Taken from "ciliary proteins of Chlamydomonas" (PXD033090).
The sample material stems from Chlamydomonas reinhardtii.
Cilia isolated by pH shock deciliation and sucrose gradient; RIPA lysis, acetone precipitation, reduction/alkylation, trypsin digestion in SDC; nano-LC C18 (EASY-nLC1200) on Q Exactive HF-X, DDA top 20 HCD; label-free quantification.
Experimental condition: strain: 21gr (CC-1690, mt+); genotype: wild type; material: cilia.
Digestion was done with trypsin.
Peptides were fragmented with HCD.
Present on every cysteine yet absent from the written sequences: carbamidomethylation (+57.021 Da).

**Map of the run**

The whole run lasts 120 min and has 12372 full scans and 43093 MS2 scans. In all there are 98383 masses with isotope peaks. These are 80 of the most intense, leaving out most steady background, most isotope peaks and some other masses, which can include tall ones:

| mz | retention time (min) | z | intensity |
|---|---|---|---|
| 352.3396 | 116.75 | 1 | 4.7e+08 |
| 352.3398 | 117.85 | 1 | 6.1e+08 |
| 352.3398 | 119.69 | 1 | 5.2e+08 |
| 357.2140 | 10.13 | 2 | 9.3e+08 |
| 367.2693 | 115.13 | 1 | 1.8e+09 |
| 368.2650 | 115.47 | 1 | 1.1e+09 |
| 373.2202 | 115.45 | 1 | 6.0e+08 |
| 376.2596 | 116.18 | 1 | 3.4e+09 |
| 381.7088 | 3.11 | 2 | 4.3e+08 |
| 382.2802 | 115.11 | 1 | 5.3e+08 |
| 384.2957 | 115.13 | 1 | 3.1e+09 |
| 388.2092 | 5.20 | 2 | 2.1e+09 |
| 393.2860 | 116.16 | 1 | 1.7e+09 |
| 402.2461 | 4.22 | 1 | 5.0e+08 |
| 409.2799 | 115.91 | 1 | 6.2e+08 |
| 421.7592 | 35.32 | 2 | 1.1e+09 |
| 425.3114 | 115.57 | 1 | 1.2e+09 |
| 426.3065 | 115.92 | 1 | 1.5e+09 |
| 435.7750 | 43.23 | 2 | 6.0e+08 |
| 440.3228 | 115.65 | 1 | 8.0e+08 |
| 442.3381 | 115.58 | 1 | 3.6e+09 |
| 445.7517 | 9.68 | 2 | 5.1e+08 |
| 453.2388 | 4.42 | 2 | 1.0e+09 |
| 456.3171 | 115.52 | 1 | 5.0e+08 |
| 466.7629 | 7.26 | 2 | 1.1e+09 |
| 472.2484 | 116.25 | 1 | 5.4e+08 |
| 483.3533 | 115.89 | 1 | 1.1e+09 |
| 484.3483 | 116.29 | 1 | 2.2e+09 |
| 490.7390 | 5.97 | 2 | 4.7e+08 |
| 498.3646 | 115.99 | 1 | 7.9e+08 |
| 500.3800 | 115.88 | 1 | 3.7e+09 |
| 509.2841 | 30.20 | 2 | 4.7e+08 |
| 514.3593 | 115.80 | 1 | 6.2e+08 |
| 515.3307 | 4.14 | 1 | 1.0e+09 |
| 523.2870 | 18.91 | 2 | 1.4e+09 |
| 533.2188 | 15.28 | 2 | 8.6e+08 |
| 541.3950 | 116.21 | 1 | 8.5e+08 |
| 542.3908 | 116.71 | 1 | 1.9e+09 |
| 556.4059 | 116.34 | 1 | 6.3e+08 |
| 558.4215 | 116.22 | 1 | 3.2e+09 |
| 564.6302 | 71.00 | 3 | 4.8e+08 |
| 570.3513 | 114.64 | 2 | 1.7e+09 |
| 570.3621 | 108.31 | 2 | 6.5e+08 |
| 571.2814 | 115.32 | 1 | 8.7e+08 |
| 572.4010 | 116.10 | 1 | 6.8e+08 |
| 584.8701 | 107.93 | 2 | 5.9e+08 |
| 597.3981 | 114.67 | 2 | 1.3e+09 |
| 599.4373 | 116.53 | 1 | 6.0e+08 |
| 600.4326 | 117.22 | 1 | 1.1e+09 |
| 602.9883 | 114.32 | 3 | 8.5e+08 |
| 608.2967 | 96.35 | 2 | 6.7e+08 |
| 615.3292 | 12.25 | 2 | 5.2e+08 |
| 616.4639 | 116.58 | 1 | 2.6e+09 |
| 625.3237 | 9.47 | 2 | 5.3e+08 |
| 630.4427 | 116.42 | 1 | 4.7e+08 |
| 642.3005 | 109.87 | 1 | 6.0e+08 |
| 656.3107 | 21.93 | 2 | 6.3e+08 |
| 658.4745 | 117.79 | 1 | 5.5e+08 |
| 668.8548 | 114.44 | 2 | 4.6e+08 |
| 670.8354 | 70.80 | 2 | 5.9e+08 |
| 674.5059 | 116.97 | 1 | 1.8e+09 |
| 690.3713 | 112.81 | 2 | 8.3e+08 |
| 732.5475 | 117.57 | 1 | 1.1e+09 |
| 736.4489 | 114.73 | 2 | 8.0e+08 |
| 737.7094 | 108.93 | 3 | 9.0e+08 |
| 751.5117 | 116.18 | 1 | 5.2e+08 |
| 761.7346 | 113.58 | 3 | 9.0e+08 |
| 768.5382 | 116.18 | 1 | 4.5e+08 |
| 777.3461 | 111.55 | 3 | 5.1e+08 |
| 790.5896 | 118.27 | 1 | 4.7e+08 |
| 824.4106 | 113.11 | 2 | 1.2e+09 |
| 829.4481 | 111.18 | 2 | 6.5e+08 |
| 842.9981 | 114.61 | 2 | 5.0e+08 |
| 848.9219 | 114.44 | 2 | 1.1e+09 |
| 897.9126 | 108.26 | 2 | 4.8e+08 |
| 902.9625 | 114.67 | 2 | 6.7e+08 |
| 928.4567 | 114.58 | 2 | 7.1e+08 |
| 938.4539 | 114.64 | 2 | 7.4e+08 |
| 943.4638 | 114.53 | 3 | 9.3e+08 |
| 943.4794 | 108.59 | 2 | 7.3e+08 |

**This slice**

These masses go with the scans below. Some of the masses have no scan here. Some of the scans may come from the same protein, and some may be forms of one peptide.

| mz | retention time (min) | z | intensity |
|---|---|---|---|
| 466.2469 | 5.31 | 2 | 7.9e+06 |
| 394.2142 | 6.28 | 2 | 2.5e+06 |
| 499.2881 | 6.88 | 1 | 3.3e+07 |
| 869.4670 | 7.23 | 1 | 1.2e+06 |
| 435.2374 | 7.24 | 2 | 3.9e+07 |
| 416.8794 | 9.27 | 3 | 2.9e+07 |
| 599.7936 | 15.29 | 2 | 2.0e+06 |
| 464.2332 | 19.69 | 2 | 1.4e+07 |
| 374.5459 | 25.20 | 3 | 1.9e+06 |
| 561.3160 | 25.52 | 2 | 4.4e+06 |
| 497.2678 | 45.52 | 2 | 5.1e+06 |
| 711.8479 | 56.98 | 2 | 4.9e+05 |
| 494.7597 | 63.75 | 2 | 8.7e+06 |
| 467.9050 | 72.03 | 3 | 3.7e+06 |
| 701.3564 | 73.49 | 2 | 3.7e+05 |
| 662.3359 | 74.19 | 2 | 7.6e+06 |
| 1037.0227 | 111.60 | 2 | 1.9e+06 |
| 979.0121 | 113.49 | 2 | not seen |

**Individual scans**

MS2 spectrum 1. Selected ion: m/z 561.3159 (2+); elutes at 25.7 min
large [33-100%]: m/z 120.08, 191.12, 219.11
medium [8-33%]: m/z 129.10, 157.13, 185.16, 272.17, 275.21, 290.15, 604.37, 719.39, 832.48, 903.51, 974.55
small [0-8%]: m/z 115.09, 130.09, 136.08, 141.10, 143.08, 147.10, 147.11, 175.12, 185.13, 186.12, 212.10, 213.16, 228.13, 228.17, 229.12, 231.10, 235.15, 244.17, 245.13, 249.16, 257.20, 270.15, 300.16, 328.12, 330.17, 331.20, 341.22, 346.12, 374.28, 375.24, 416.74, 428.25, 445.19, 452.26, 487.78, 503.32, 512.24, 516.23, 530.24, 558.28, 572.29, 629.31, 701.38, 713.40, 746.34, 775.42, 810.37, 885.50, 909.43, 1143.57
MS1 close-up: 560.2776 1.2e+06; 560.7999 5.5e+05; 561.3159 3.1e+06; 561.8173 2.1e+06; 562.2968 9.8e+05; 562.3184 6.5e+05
Peak assignments:
147.11 → y1
275.21 → y2
374.28 → y3
503.32 → y4
604.37 → y5
719.39 → y6
832.48 → y7
416.74 → y7(2+)
903.51 → y8
452.26 → y8(2+)
974.55 → y9
487.78 → y9(2+)
219.11 → b2
290.15 → b3
129.10 → y1-H2O
130.09 → y1-NH3
257.20 → y2-H2O
701.38 → y6-H2O
885.50 → y8-H2O
191.12 → a2
115.09 → int. AA-CO
143.08 → int. AA
157.13 → int. AI-CO
185.13 → int. AI
228.17 → int. VK
229.12 → int. ID
231.10 → int. TE
300.16 → int. AID
328.12 → int. DTE-H2O
330.17 → int. IDT
346.12 → int. DTE
445.19 → int. DTEV
120.08 → immonium F
Call: FAAIDTEVKK (99%)

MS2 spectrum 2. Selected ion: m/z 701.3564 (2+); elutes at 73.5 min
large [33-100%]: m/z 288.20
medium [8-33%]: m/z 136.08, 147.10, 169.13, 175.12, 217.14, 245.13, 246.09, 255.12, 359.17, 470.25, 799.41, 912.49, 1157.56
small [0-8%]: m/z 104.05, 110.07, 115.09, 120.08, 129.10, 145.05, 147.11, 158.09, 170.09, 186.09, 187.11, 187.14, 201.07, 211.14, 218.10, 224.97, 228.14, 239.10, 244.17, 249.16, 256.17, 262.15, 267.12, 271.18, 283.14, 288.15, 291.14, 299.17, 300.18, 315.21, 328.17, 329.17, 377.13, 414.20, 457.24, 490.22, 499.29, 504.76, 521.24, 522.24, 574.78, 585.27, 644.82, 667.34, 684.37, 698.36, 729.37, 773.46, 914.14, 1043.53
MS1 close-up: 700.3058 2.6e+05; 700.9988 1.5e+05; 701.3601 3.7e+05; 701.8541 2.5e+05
Peak assignments:
175.12 → y1
262.15 → y2
470.25 → y4
585.27 → y5
698.36 → y6
799.41 → y7
912.49 → y8
1043.53 → y9
644.82 → y11(2+)
245.13 → b2
359.17 → b3
490.22 → b4
158.09 → y1-NH3
217.14 → a2
377.13 → int. MNM
104.05 → immonium M
110.07 → immonium H
Call: IMNMITIDAHSR (99%)

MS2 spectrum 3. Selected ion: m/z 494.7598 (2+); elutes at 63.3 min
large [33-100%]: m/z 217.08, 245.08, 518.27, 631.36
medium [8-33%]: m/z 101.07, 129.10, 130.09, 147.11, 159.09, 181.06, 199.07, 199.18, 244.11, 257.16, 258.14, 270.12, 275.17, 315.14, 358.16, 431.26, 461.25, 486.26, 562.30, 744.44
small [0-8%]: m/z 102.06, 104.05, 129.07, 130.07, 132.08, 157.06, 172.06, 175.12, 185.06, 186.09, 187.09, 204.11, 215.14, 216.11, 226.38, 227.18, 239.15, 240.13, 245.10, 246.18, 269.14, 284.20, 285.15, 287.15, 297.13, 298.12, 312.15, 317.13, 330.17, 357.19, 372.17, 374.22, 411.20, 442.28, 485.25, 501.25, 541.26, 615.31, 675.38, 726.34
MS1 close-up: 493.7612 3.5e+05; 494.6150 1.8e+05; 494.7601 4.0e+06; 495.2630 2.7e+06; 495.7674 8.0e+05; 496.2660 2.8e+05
Peak assignments:
147.11 → y1
275.17 → y2
461.25 → y3
518.27 → y4
631.36 → y5
744.44 → y6
245.08 → b2
358.16 → b3
129.10 → y1-H2O
130.09 → y1-NH3
257.16 → y2-H2O
258.14 → y2-NH3
501.25 → y4-NH3
217.08 → a2
330.17 → a3
199.18 → int. IL-CO
216.11 → int. GW-CO
227.18 → int. IL
244.11 → int. GW
284.20 → int. ILG
287.15 → int. WQ-CO
315.14 → int. WQ
357.19 → int. LGW
372.17 → int. GWQ
485.25 → int. LGWQ
101.07 → immonium Q
102.06 → immonium E
159.09 → immonium W
Call: DEILGWQK (99%)

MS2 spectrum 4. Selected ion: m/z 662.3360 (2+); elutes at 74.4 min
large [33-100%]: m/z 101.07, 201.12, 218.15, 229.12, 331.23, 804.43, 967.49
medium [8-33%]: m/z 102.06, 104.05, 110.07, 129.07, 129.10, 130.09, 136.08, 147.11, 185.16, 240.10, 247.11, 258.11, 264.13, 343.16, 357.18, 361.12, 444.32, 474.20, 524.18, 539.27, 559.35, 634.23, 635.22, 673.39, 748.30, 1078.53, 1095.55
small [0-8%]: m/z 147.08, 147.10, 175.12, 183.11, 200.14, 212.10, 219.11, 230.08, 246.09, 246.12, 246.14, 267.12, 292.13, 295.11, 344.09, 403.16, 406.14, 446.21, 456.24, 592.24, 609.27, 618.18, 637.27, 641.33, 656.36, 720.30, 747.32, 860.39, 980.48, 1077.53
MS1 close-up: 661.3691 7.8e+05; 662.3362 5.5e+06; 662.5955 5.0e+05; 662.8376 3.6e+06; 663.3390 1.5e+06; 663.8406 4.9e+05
Peak assignments:
147.11 → y1
218.15 → y2
331.23 → y3
444.32 → y4
559.35 → y5
673.39 → y6
804.43 → y7
967.49 → y8
1095.55 → y9
229.12 → b2
357.18 → b3
129.10 → y1-H2O
130.09 → y1-NH3
200.14 → y2-H2O
656.36 → y6-NH3
1077.53 → y9-H2O
1078.53 → y9-NH3
539.27 → y9-H2O(2+)
747.32 → b6-H2O
748.30 → b6-NH3
201.12 → a2
230.08 → int. ND
240.10 → int. EQ-H2O
246.09 → int. MN
258.11 → int. EQ
264.13 → int. QY-CO
267.12 → int. YM-CO
292.13 → int. QY
295.11 → int. YM
343.16 → int. NDI
361.12 → int. MND
456.24 → int. NDII
474.20 → int. MNDI
524.18 → int. YMND
101.07 → immonium Q
102.06 → immonium E
104.05 → immonium M
136.08 → immonium Y
Call: VEQYMNDIIAK (99%)

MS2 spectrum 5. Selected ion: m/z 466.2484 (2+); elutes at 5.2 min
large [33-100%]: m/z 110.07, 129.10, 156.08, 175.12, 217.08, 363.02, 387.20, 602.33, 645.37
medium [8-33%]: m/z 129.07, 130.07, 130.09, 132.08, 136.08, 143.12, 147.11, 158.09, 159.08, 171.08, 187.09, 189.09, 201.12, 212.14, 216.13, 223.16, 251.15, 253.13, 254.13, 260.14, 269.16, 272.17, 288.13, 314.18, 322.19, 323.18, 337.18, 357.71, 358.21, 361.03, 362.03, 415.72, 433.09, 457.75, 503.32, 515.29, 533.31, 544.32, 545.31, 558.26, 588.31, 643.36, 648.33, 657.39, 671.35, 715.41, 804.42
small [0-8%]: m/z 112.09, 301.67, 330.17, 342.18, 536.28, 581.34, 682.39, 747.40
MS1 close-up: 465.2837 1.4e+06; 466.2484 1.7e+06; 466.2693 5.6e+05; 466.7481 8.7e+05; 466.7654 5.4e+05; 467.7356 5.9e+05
Peak assignments:
175.12 → y1
387.20 → y3
515.29 → y4
602.33 → y5
301.67 → y5(2+)
715.41 → y6
358.21 → y6(2+)
415.72 → y7(2+)
217.08 → b2
330.17 → b3
158.09 → y1-NH3
189.09 → a2
112.09 → immonium R-NH3
Call: TDLSKPDR (99%)

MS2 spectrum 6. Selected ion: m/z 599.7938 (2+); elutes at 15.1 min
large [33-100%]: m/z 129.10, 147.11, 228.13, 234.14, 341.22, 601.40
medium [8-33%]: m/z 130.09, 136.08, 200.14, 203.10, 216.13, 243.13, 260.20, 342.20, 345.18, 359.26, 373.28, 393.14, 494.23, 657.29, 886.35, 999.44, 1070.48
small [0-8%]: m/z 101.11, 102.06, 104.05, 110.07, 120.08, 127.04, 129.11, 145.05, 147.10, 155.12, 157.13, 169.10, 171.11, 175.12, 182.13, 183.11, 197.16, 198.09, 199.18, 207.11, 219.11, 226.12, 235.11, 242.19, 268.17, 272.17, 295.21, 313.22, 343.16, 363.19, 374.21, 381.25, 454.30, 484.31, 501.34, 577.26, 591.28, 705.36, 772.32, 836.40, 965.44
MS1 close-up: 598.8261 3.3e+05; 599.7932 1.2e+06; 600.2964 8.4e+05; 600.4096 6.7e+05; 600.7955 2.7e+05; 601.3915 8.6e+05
Peak assignments:
147.11 → y1
234.14 → y2
363.19 → y3
494.23 → y4
657.29 → y5
772.32 → y6
886.35 → y7
999.44 → y8
1070.48 → y9
200.14 → b2
313.22 → b3
705.36 → b6
836.40 → b7
965.44 → b8
129.10 → y1-H2O
130.09 → y1-NH3
216.13 → y2-H2O
345.18 → y3-H2O
182.13 → b2-H2O
183.11 → b2-NH3
295.21 → b3-H2O
101.11 → a1
591.28 → precursor-NH3(2+)
343.16 → int. LND
393.14 → int. NDY
102.06 → immonium E
104.05 → immonium M
136.08 → immonium Y
Call: KALNDYMESK (99%)

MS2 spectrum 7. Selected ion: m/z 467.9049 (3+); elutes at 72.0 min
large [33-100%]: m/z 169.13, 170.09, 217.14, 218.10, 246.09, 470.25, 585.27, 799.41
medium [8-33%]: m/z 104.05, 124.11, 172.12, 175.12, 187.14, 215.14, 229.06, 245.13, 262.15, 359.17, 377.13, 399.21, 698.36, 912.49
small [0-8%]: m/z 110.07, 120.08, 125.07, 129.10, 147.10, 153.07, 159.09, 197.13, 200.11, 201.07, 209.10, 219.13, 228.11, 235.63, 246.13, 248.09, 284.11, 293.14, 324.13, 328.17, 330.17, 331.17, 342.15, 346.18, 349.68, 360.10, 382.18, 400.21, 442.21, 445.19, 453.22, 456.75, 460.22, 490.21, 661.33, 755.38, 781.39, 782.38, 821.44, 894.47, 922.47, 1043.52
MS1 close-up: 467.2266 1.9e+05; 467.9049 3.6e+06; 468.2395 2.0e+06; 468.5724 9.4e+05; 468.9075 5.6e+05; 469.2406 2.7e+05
Same neutral mass as scan 2, in a different charge state, but 2 min earlier. Shared peaks include scan 2's y1, y2, y4, y5, y6, y7, y8 and y9.
Peak assignments:
175.12 → y1
262.15 → y2
399.21 → y3
200.11 → y3(2+)
470.25 → y4
235.63 → y4(2+)
585.27 → y5
293.14 → y5(2+)
698.36 → y6
349.68 → y6(2+)
799.41 → y7
400.21 → y7(2+)
912.49 → y8
456.75 → y8(2+)
1043.52 → y9
245.13 → b2
359.17 → b3
490.21 → b4
382.18 → y3-NH3
453.22 → y4-NH3
781.39 → y7-H2O
782.38 → y7-NH3
894.47 → y8-H2O
342.15 → b3-NH3
217.14 → a2
187.14 → int. IT-CO
197.13 → int. IT-H2O
209.10 → int. AH
215.14 → int. IT
218.10 → int. MN-CO
246.09 → int. MN
324.13 → int. DAH
328.17 → int. MIT-H2O
330.17 → int. TID
346.18 → int. MIT
377.13 → int. MNM
460.22 → int. NMIT
104.05 → immonium M
110.07 → immonium H
Call: IMNMITIDAHSR (99%)

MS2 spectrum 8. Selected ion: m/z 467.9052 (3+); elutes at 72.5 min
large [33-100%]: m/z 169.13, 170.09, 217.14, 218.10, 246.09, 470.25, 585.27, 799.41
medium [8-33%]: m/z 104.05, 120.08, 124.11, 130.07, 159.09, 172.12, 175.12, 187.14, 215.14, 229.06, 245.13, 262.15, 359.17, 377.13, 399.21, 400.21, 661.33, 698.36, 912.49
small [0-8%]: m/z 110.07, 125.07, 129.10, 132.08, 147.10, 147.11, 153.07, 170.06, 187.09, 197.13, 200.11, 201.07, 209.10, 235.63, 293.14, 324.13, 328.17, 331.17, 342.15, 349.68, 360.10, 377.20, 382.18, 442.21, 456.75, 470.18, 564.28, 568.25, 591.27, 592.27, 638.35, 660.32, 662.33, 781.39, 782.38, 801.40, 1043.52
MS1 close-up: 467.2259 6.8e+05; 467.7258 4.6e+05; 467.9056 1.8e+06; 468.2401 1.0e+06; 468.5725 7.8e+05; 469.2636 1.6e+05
Same precursor as scan 7. Recurring here: scan 7's y5(2+), y6, y6(2+), y7, y7(2+), y8, y8(2+) and y9.
Peak assignments:
175.12 → y1
262.15 → y2
399.21 → y3
200.11 → y3(2+)
470.25 → y4
235.63 → y4(2+)
585.27 → y5
293.14 → y5(2+)
698.36 → y6
349.68 → y6(2+)
799.41 → y7
400.21 → y7(2+)
912.49 → y8
456.75 → y8(2+)
1043.52 → y9
245.13 → b2
359.17 → b3
382.18 → y3-NH3
568.25 → y5-NH3
781.39 → y7-H2O
782.38 → y7-NH3
342.15 → b3-NH3
217.14 → a2
187.14 → int. IT-CO
197.13 → int. IT-H2O
209.10 → int. AH
215.14 → int. IT
218.10 → int. MN-CO
246.09 → int. MN
377.13 → int. MNM
104.05 → immonium M
110.07 → immonium H
Call: IMNMITIDAHSR (99%)

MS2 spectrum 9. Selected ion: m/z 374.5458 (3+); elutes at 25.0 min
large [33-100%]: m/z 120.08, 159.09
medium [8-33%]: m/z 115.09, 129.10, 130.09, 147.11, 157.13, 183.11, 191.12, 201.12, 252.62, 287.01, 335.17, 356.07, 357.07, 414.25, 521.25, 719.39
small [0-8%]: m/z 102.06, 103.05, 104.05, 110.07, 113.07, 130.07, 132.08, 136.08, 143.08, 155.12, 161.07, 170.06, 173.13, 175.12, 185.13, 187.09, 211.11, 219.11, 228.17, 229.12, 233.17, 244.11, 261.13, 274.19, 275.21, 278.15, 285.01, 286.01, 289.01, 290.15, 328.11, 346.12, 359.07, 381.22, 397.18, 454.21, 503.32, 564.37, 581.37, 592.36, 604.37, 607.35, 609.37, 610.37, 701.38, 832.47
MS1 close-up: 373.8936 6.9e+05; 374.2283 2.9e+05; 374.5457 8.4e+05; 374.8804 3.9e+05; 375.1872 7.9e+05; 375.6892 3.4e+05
Same neutral mass as scan 1, in a different charge state. Recurring here: scan 1's b2, b3, y1, y2, y4, y5, y6 and y7.
Peak assignments:
147.11 → y1
275.21 → y2
503.32 → y4
604.37 → y5
719.39 → y6
832.47 → y7
219.11 → b2
290.15 → b3
129.10 → y1-H2O
130.09 → y1-NH3
701.38 → y6-H2O
191.12 → a2
328.11 → int. DTE-H2O
346.12 → int. DTE
102.06 → immonium E
120.08 → immonium F
Call: FAAIDTEVKK (99%)

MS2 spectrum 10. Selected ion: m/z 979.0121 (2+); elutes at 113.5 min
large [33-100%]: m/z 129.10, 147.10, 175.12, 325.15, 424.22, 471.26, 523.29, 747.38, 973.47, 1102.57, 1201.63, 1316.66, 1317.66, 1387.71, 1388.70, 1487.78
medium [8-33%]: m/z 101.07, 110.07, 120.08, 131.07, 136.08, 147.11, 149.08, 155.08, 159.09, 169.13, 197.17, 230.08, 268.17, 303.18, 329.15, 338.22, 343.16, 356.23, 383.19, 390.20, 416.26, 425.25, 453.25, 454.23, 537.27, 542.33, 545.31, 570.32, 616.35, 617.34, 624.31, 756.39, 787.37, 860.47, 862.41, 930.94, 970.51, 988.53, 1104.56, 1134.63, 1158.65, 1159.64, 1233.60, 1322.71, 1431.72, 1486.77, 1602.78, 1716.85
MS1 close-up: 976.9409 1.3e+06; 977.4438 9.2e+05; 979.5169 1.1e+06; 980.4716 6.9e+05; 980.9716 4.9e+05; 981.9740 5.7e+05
Peak assignments:
175.12 → y1
303.18 → y2
416.26 → y3
545.31 → y4
616.35 → y5
747.38 → y6
860.47 → y7
988.53 → y8
1102.57 → y9
1201.63 → y10
1316.66 → y11
1387.71 → y12
1486.77 → y13
356.23 → b3
471.26 → b4
570.32 → b5
756.39 → b7
338.22 → b3-H2O
453.25 → b4-H2O
454.23 → b4-NH3
542.33 → a5
970.51 → precursor-NH3(2+)
329.15 → int. NDV
343.16 → int. LND
101.07 → immonium Q
1317.66 → y11 isotope
1388.70 → y12 isotope
1487.78 → y13 isotope
Call: KLNDVADVNQIMAEIQR (99%)

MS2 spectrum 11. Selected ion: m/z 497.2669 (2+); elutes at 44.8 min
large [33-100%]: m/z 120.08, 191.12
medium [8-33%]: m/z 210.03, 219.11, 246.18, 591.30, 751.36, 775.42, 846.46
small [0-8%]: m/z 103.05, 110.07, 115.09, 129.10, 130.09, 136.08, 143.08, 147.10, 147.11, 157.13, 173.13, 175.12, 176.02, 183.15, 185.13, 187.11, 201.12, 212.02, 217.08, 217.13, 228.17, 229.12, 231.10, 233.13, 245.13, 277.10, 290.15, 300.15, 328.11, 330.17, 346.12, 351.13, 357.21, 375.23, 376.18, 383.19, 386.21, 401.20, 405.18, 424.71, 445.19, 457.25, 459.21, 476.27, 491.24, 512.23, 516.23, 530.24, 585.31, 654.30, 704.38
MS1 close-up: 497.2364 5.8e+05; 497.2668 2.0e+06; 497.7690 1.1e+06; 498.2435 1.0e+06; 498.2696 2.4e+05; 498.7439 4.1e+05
Compared with scan 9, the neutral mass is about 128.10 Da lighter. The peaks in common include that scan's b2, b3 and y1. Shifted by that mass: scan 9's y4 to 375.23 (y3 here), y5 to 476.27 (y4 here), y6 to 591.30 (y5 here), y7 to 704.38 (y6 here).
Peak assignments:
147.11 → y1
246.18 → y2
375.23 → y3
476.27 → y4
591.30 → y5
704.38 → y6
775.42 → y7
846.46 → y8
219.11 → b2
290.15 → b3
129.10 → y1-H2O
130.09 → y1-NH3
228.17 → y2-H2O
357.21 → y3-H2O
191.12 → a2
115.09 → int. AA-CO
143.08 → int. AA
157.13 → int. AI-CO
185.13 → int. AI
201.12 → int. ID-CO
217.08 → int. DT
229.12 → int. ID
231.10 → int. TE
300.15 → int. AID
328.11 → int. DTE-H2O
330.17 → int. IDT
346.12 → int. DTE
401.20 → int. AIDT
445.19 → int. DTEV
459.21 → int. IDTE
120.08 → immonium F
Call: FAAIDTEVK (99%)

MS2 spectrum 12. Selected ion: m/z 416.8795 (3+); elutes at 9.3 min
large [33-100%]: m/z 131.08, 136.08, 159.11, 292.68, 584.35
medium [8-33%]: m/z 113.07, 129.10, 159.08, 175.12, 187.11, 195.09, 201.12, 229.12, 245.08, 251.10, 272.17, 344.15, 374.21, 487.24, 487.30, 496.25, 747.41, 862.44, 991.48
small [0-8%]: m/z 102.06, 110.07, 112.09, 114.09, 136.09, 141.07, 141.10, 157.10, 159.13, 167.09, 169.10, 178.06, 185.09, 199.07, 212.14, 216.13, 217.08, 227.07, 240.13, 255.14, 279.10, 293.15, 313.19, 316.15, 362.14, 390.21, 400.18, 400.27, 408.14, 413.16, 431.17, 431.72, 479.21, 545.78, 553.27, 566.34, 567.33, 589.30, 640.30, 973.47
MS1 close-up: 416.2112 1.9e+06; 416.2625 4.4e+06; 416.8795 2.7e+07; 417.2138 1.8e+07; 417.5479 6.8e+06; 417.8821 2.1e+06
Peak assignments:
175.12 → y1
272.17 → y2
400.27 → y3
487.30 → y4
584.35 → y5
292.68 → y5(2+)
747.41 → y6
374.21 → y6(2+)
862.44 → y7
431.72 → y7(2+)
991.48 → y8
496.25 → y8(2+)
545.78 → y9(2+)
589.30 → y10(2+)
159.08 → b2
255.14 → y2-NH3
566.34 → y5-H2O
567.33 → y5-NH3
973.47 → y8-H2O
487.24 → y8-H2O(2+)
141.07 → b2-H2O
240.13 → b3-H2O
131.08 → a2
157.10 → int. PS-CO
159.11 → int. SV-CO
169.10 → int. SV-H2O
185.09 → int. PS
187.11 → int. SV
201.12 → int. VE-CO
216.13 → int. SK
217.08 → int. ED-CO
227.07 → int. ED-H2O
229.12 → int. VE
245.08 → int. ED
251.10 → int. DY-CO
279.10 → int. DY
313.19 → int. PSK
316.15 → int. SVE
344.15 → int. VED
408.14 → int. EDY
431.17 → int. SVED
102.06 → immonium E
112.09 → immonium R-NH3
136.08 → immonium Y
Call: ASVEDYPSKPR (99%)

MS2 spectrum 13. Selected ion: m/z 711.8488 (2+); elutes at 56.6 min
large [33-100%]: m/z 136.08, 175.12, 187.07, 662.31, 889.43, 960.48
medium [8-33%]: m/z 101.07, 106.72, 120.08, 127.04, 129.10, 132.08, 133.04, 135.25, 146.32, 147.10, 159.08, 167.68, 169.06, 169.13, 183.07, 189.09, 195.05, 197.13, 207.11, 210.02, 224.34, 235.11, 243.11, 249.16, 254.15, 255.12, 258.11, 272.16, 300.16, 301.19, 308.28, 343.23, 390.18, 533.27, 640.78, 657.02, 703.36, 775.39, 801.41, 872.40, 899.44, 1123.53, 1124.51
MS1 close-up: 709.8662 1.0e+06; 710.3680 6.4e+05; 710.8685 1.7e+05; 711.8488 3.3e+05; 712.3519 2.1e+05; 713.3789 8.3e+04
Peak assignments:
175.12 → y1
533.27 → y4
662.31 → y5
775.39 → y6
889.43 → y7
960.48 → y8
1123.53 → y9
187.07 → b2
300.16 → b3
169.06 → b2-H2O
872.40 → b8-H2O
159.08 → a2
272.16 → a3
207.11 → int. YA-CO
235.11 → int. YA
258.11 → int. QE
101.07 → immonium Q
136.08 → immonium Y
Call: EGLYANLETQER (99%)

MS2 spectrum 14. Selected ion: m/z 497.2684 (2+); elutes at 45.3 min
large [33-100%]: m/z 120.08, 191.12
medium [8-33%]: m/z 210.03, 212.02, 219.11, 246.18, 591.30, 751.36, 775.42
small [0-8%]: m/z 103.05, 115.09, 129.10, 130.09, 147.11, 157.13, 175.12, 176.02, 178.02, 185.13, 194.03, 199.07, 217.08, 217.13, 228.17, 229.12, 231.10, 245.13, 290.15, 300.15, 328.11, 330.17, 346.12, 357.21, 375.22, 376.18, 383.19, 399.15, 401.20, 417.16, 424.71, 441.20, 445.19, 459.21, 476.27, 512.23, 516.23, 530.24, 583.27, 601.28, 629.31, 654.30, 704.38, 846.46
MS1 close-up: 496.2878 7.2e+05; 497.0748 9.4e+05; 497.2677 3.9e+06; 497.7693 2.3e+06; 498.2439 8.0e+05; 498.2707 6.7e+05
The same precursor as scan 11. The peaks in common include that scan's y1, y2, y3, y4, y5, y6, y7 and y8.
Peak assignments:
147.11 → y1
246.18 → y2
375.22 → y3
476.27 → y4
591.30 → y5
704.38 → y6
775.42 → y7
846.46 → y8
219.11 → b2
290.15 → b3
129.10 → y1-H2O
130.09 → y1-NH3
228.17 → y2-H2O
357.21 → y3-H2O
191.12 → a2
157.13 → int. AI-CO
185.13 → int. AI
199.07 → int. DT-H2O
217.08 → int. DT
229.12 → int. ID
231.10 → int. TE
300.15 → int. AID
328.11 → int. DTE-H2O
330.17 → int. IDT
346.12 → int. DTE
401.20 → int. AIDT
445.19 → int. DTEV
459.21 → int. IDTE
120.08 → immonium F
Call: FAAIDTEVK (99%)

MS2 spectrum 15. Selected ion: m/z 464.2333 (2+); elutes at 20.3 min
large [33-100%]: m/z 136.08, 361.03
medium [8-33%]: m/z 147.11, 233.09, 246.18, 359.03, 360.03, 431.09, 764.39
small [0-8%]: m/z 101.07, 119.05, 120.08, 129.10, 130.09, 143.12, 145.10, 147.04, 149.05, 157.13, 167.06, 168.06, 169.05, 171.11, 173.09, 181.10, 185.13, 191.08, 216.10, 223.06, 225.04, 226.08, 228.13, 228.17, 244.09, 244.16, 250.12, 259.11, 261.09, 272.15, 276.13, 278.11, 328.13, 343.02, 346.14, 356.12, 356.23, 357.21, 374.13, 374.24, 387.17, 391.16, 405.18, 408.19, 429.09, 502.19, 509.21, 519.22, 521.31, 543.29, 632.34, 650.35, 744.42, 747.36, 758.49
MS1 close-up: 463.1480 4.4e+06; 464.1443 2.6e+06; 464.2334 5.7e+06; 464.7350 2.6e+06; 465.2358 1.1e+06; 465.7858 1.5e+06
Peak assignments:
147.11 → y1
246.18 → y2
374.24 → y3
521.31 → y4
650.35 → y5
764.39 → y6
278.11 → b2
129.10 → y1-H2O
130.09 → y1-NH3
228.17 → y2-H2O
356.23 → y3-H2O
357.21 → y3-NH3
632.34 → y5-H2O
747.36 → y6-NH3
261.09 → b2-NH3
250.12 → a2
216.10 → int. NE-CO
226.08 → int. NE-H2O
228.13 → int. QV
244.09 → int. NE
276.13 → int. FQ
387.17 → int. EFQ-H2O
391.16 → int. NEF
405.18 → int. EFQ
519.22 → int. NEFQ
101.07 → immonium Q
120.08 → immonium F
136.08 → immonium Y
Call: YNEFQVK (99%)

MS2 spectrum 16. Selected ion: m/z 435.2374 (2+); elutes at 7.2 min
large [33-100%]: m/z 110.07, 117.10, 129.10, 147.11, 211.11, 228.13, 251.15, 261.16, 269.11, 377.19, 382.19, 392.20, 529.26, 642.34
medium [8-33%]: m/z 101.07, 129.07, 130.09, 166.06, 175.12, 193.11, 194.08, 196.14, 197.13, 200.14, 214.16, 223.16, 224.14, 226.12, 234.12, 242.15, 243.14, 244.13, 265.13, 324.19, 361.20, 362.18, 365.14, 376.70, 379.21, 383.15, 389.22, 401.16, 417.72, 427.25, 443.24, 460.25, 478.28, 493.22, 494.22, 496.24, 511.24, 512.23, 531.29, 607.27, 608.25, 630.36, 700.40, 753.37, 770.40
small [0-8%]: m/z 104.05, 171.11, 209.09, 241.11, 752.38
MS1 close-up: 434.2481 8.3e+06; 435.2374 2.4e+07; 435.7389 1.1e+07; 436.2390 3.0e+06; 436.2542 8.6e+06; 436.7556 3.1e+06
Peak assignments:
147.11 → y1
261.16 → y2
392.20 → y3
529.26 → y4
265.13 → y4(2+)
642.34 → y5
770.40 → y6
228.13 → b2
478.28 → b4
362.18 → b6(2+)
129.10 → y1-H2O
130.09 → y1-NH3
243.14 → y2-H2O
244.13 → y2-NH3
511.24 → y4-H2O
512.23 → y4-NH3
753.37 → y6-NH3
377.19 → y6-NH3(2+)
211.11 → b2-NH3
324.19 → b3-NH3
200.14 → a2
214.16 → int. QI-CO
223.16 → int. IH-CO
241.11 → int. HM-CO
242.15 → int. QI
251.15 → int. IH
269.11 → int. HM
379.21 → int. QIH
382.19 → int. IHM
383.15 → int. HMN
101.07 → immonium Q
104.05 → immonium M
110.07 → immonium H
Call: VQIHMNK (99%)

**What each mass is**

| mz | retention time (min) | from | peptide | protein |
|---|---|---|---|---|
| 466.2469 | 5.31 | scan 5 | TDLSKPDR | ODA11 |
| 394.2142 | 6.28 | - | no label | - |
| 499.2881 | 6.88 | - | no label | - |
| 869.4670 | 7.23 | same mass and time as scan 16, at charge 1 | VQIHMNK | ODA11 |
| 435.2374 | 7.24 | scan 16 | VQIHMNK | ODA11 |
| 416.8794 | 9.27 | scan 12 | ASVEDYPSKPR | ODA11 |
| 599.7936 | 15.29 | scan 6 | KALNDYMESK | ODA11 |
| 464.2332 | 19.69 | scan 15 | YNEFQVK | ODA11 |
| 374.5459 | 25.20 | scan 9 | FAAIDTEVKK | ODA11 |
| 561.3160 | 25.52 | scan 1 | FAAIDTEVKK | ODA11 |
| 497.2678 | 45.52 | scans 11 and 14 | FAAIDTEVK | ODA11 |
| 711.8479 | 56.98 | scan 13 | EGLYANLETQER | ODA11 |
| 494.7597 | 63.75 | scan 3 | DEILGWQK | ODA11 |
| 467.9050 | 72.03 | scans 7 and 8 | IMNMITIDAHSR | ODA11 |
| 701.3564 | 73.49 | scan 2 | IMNMITIDAHSR | ODA11 |
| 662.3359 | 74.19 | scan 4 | VEQYMNDIIAK | ODA11 |
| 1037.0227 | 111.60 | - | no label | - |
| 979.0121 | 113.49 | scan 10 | KLNDVADVNQIMAEIQR | ODA11 |

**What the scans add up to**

- Scans 1, 2, 3, 4, 5, 6, 7, 8, 9, 10, 11, 12, 13, 14, 15 and 16: 12 peptides of Dynein alpha chain, flagellar outer arm (ODA11, Q39610). These scans cover residues 1342-1366, 1392-1401, 1419-1430, 1437-1446, 1474-1480, 1526-1536, 1547-1557, 1599-1605, 1616-1623 and 1626-1637 of its 4499 residues.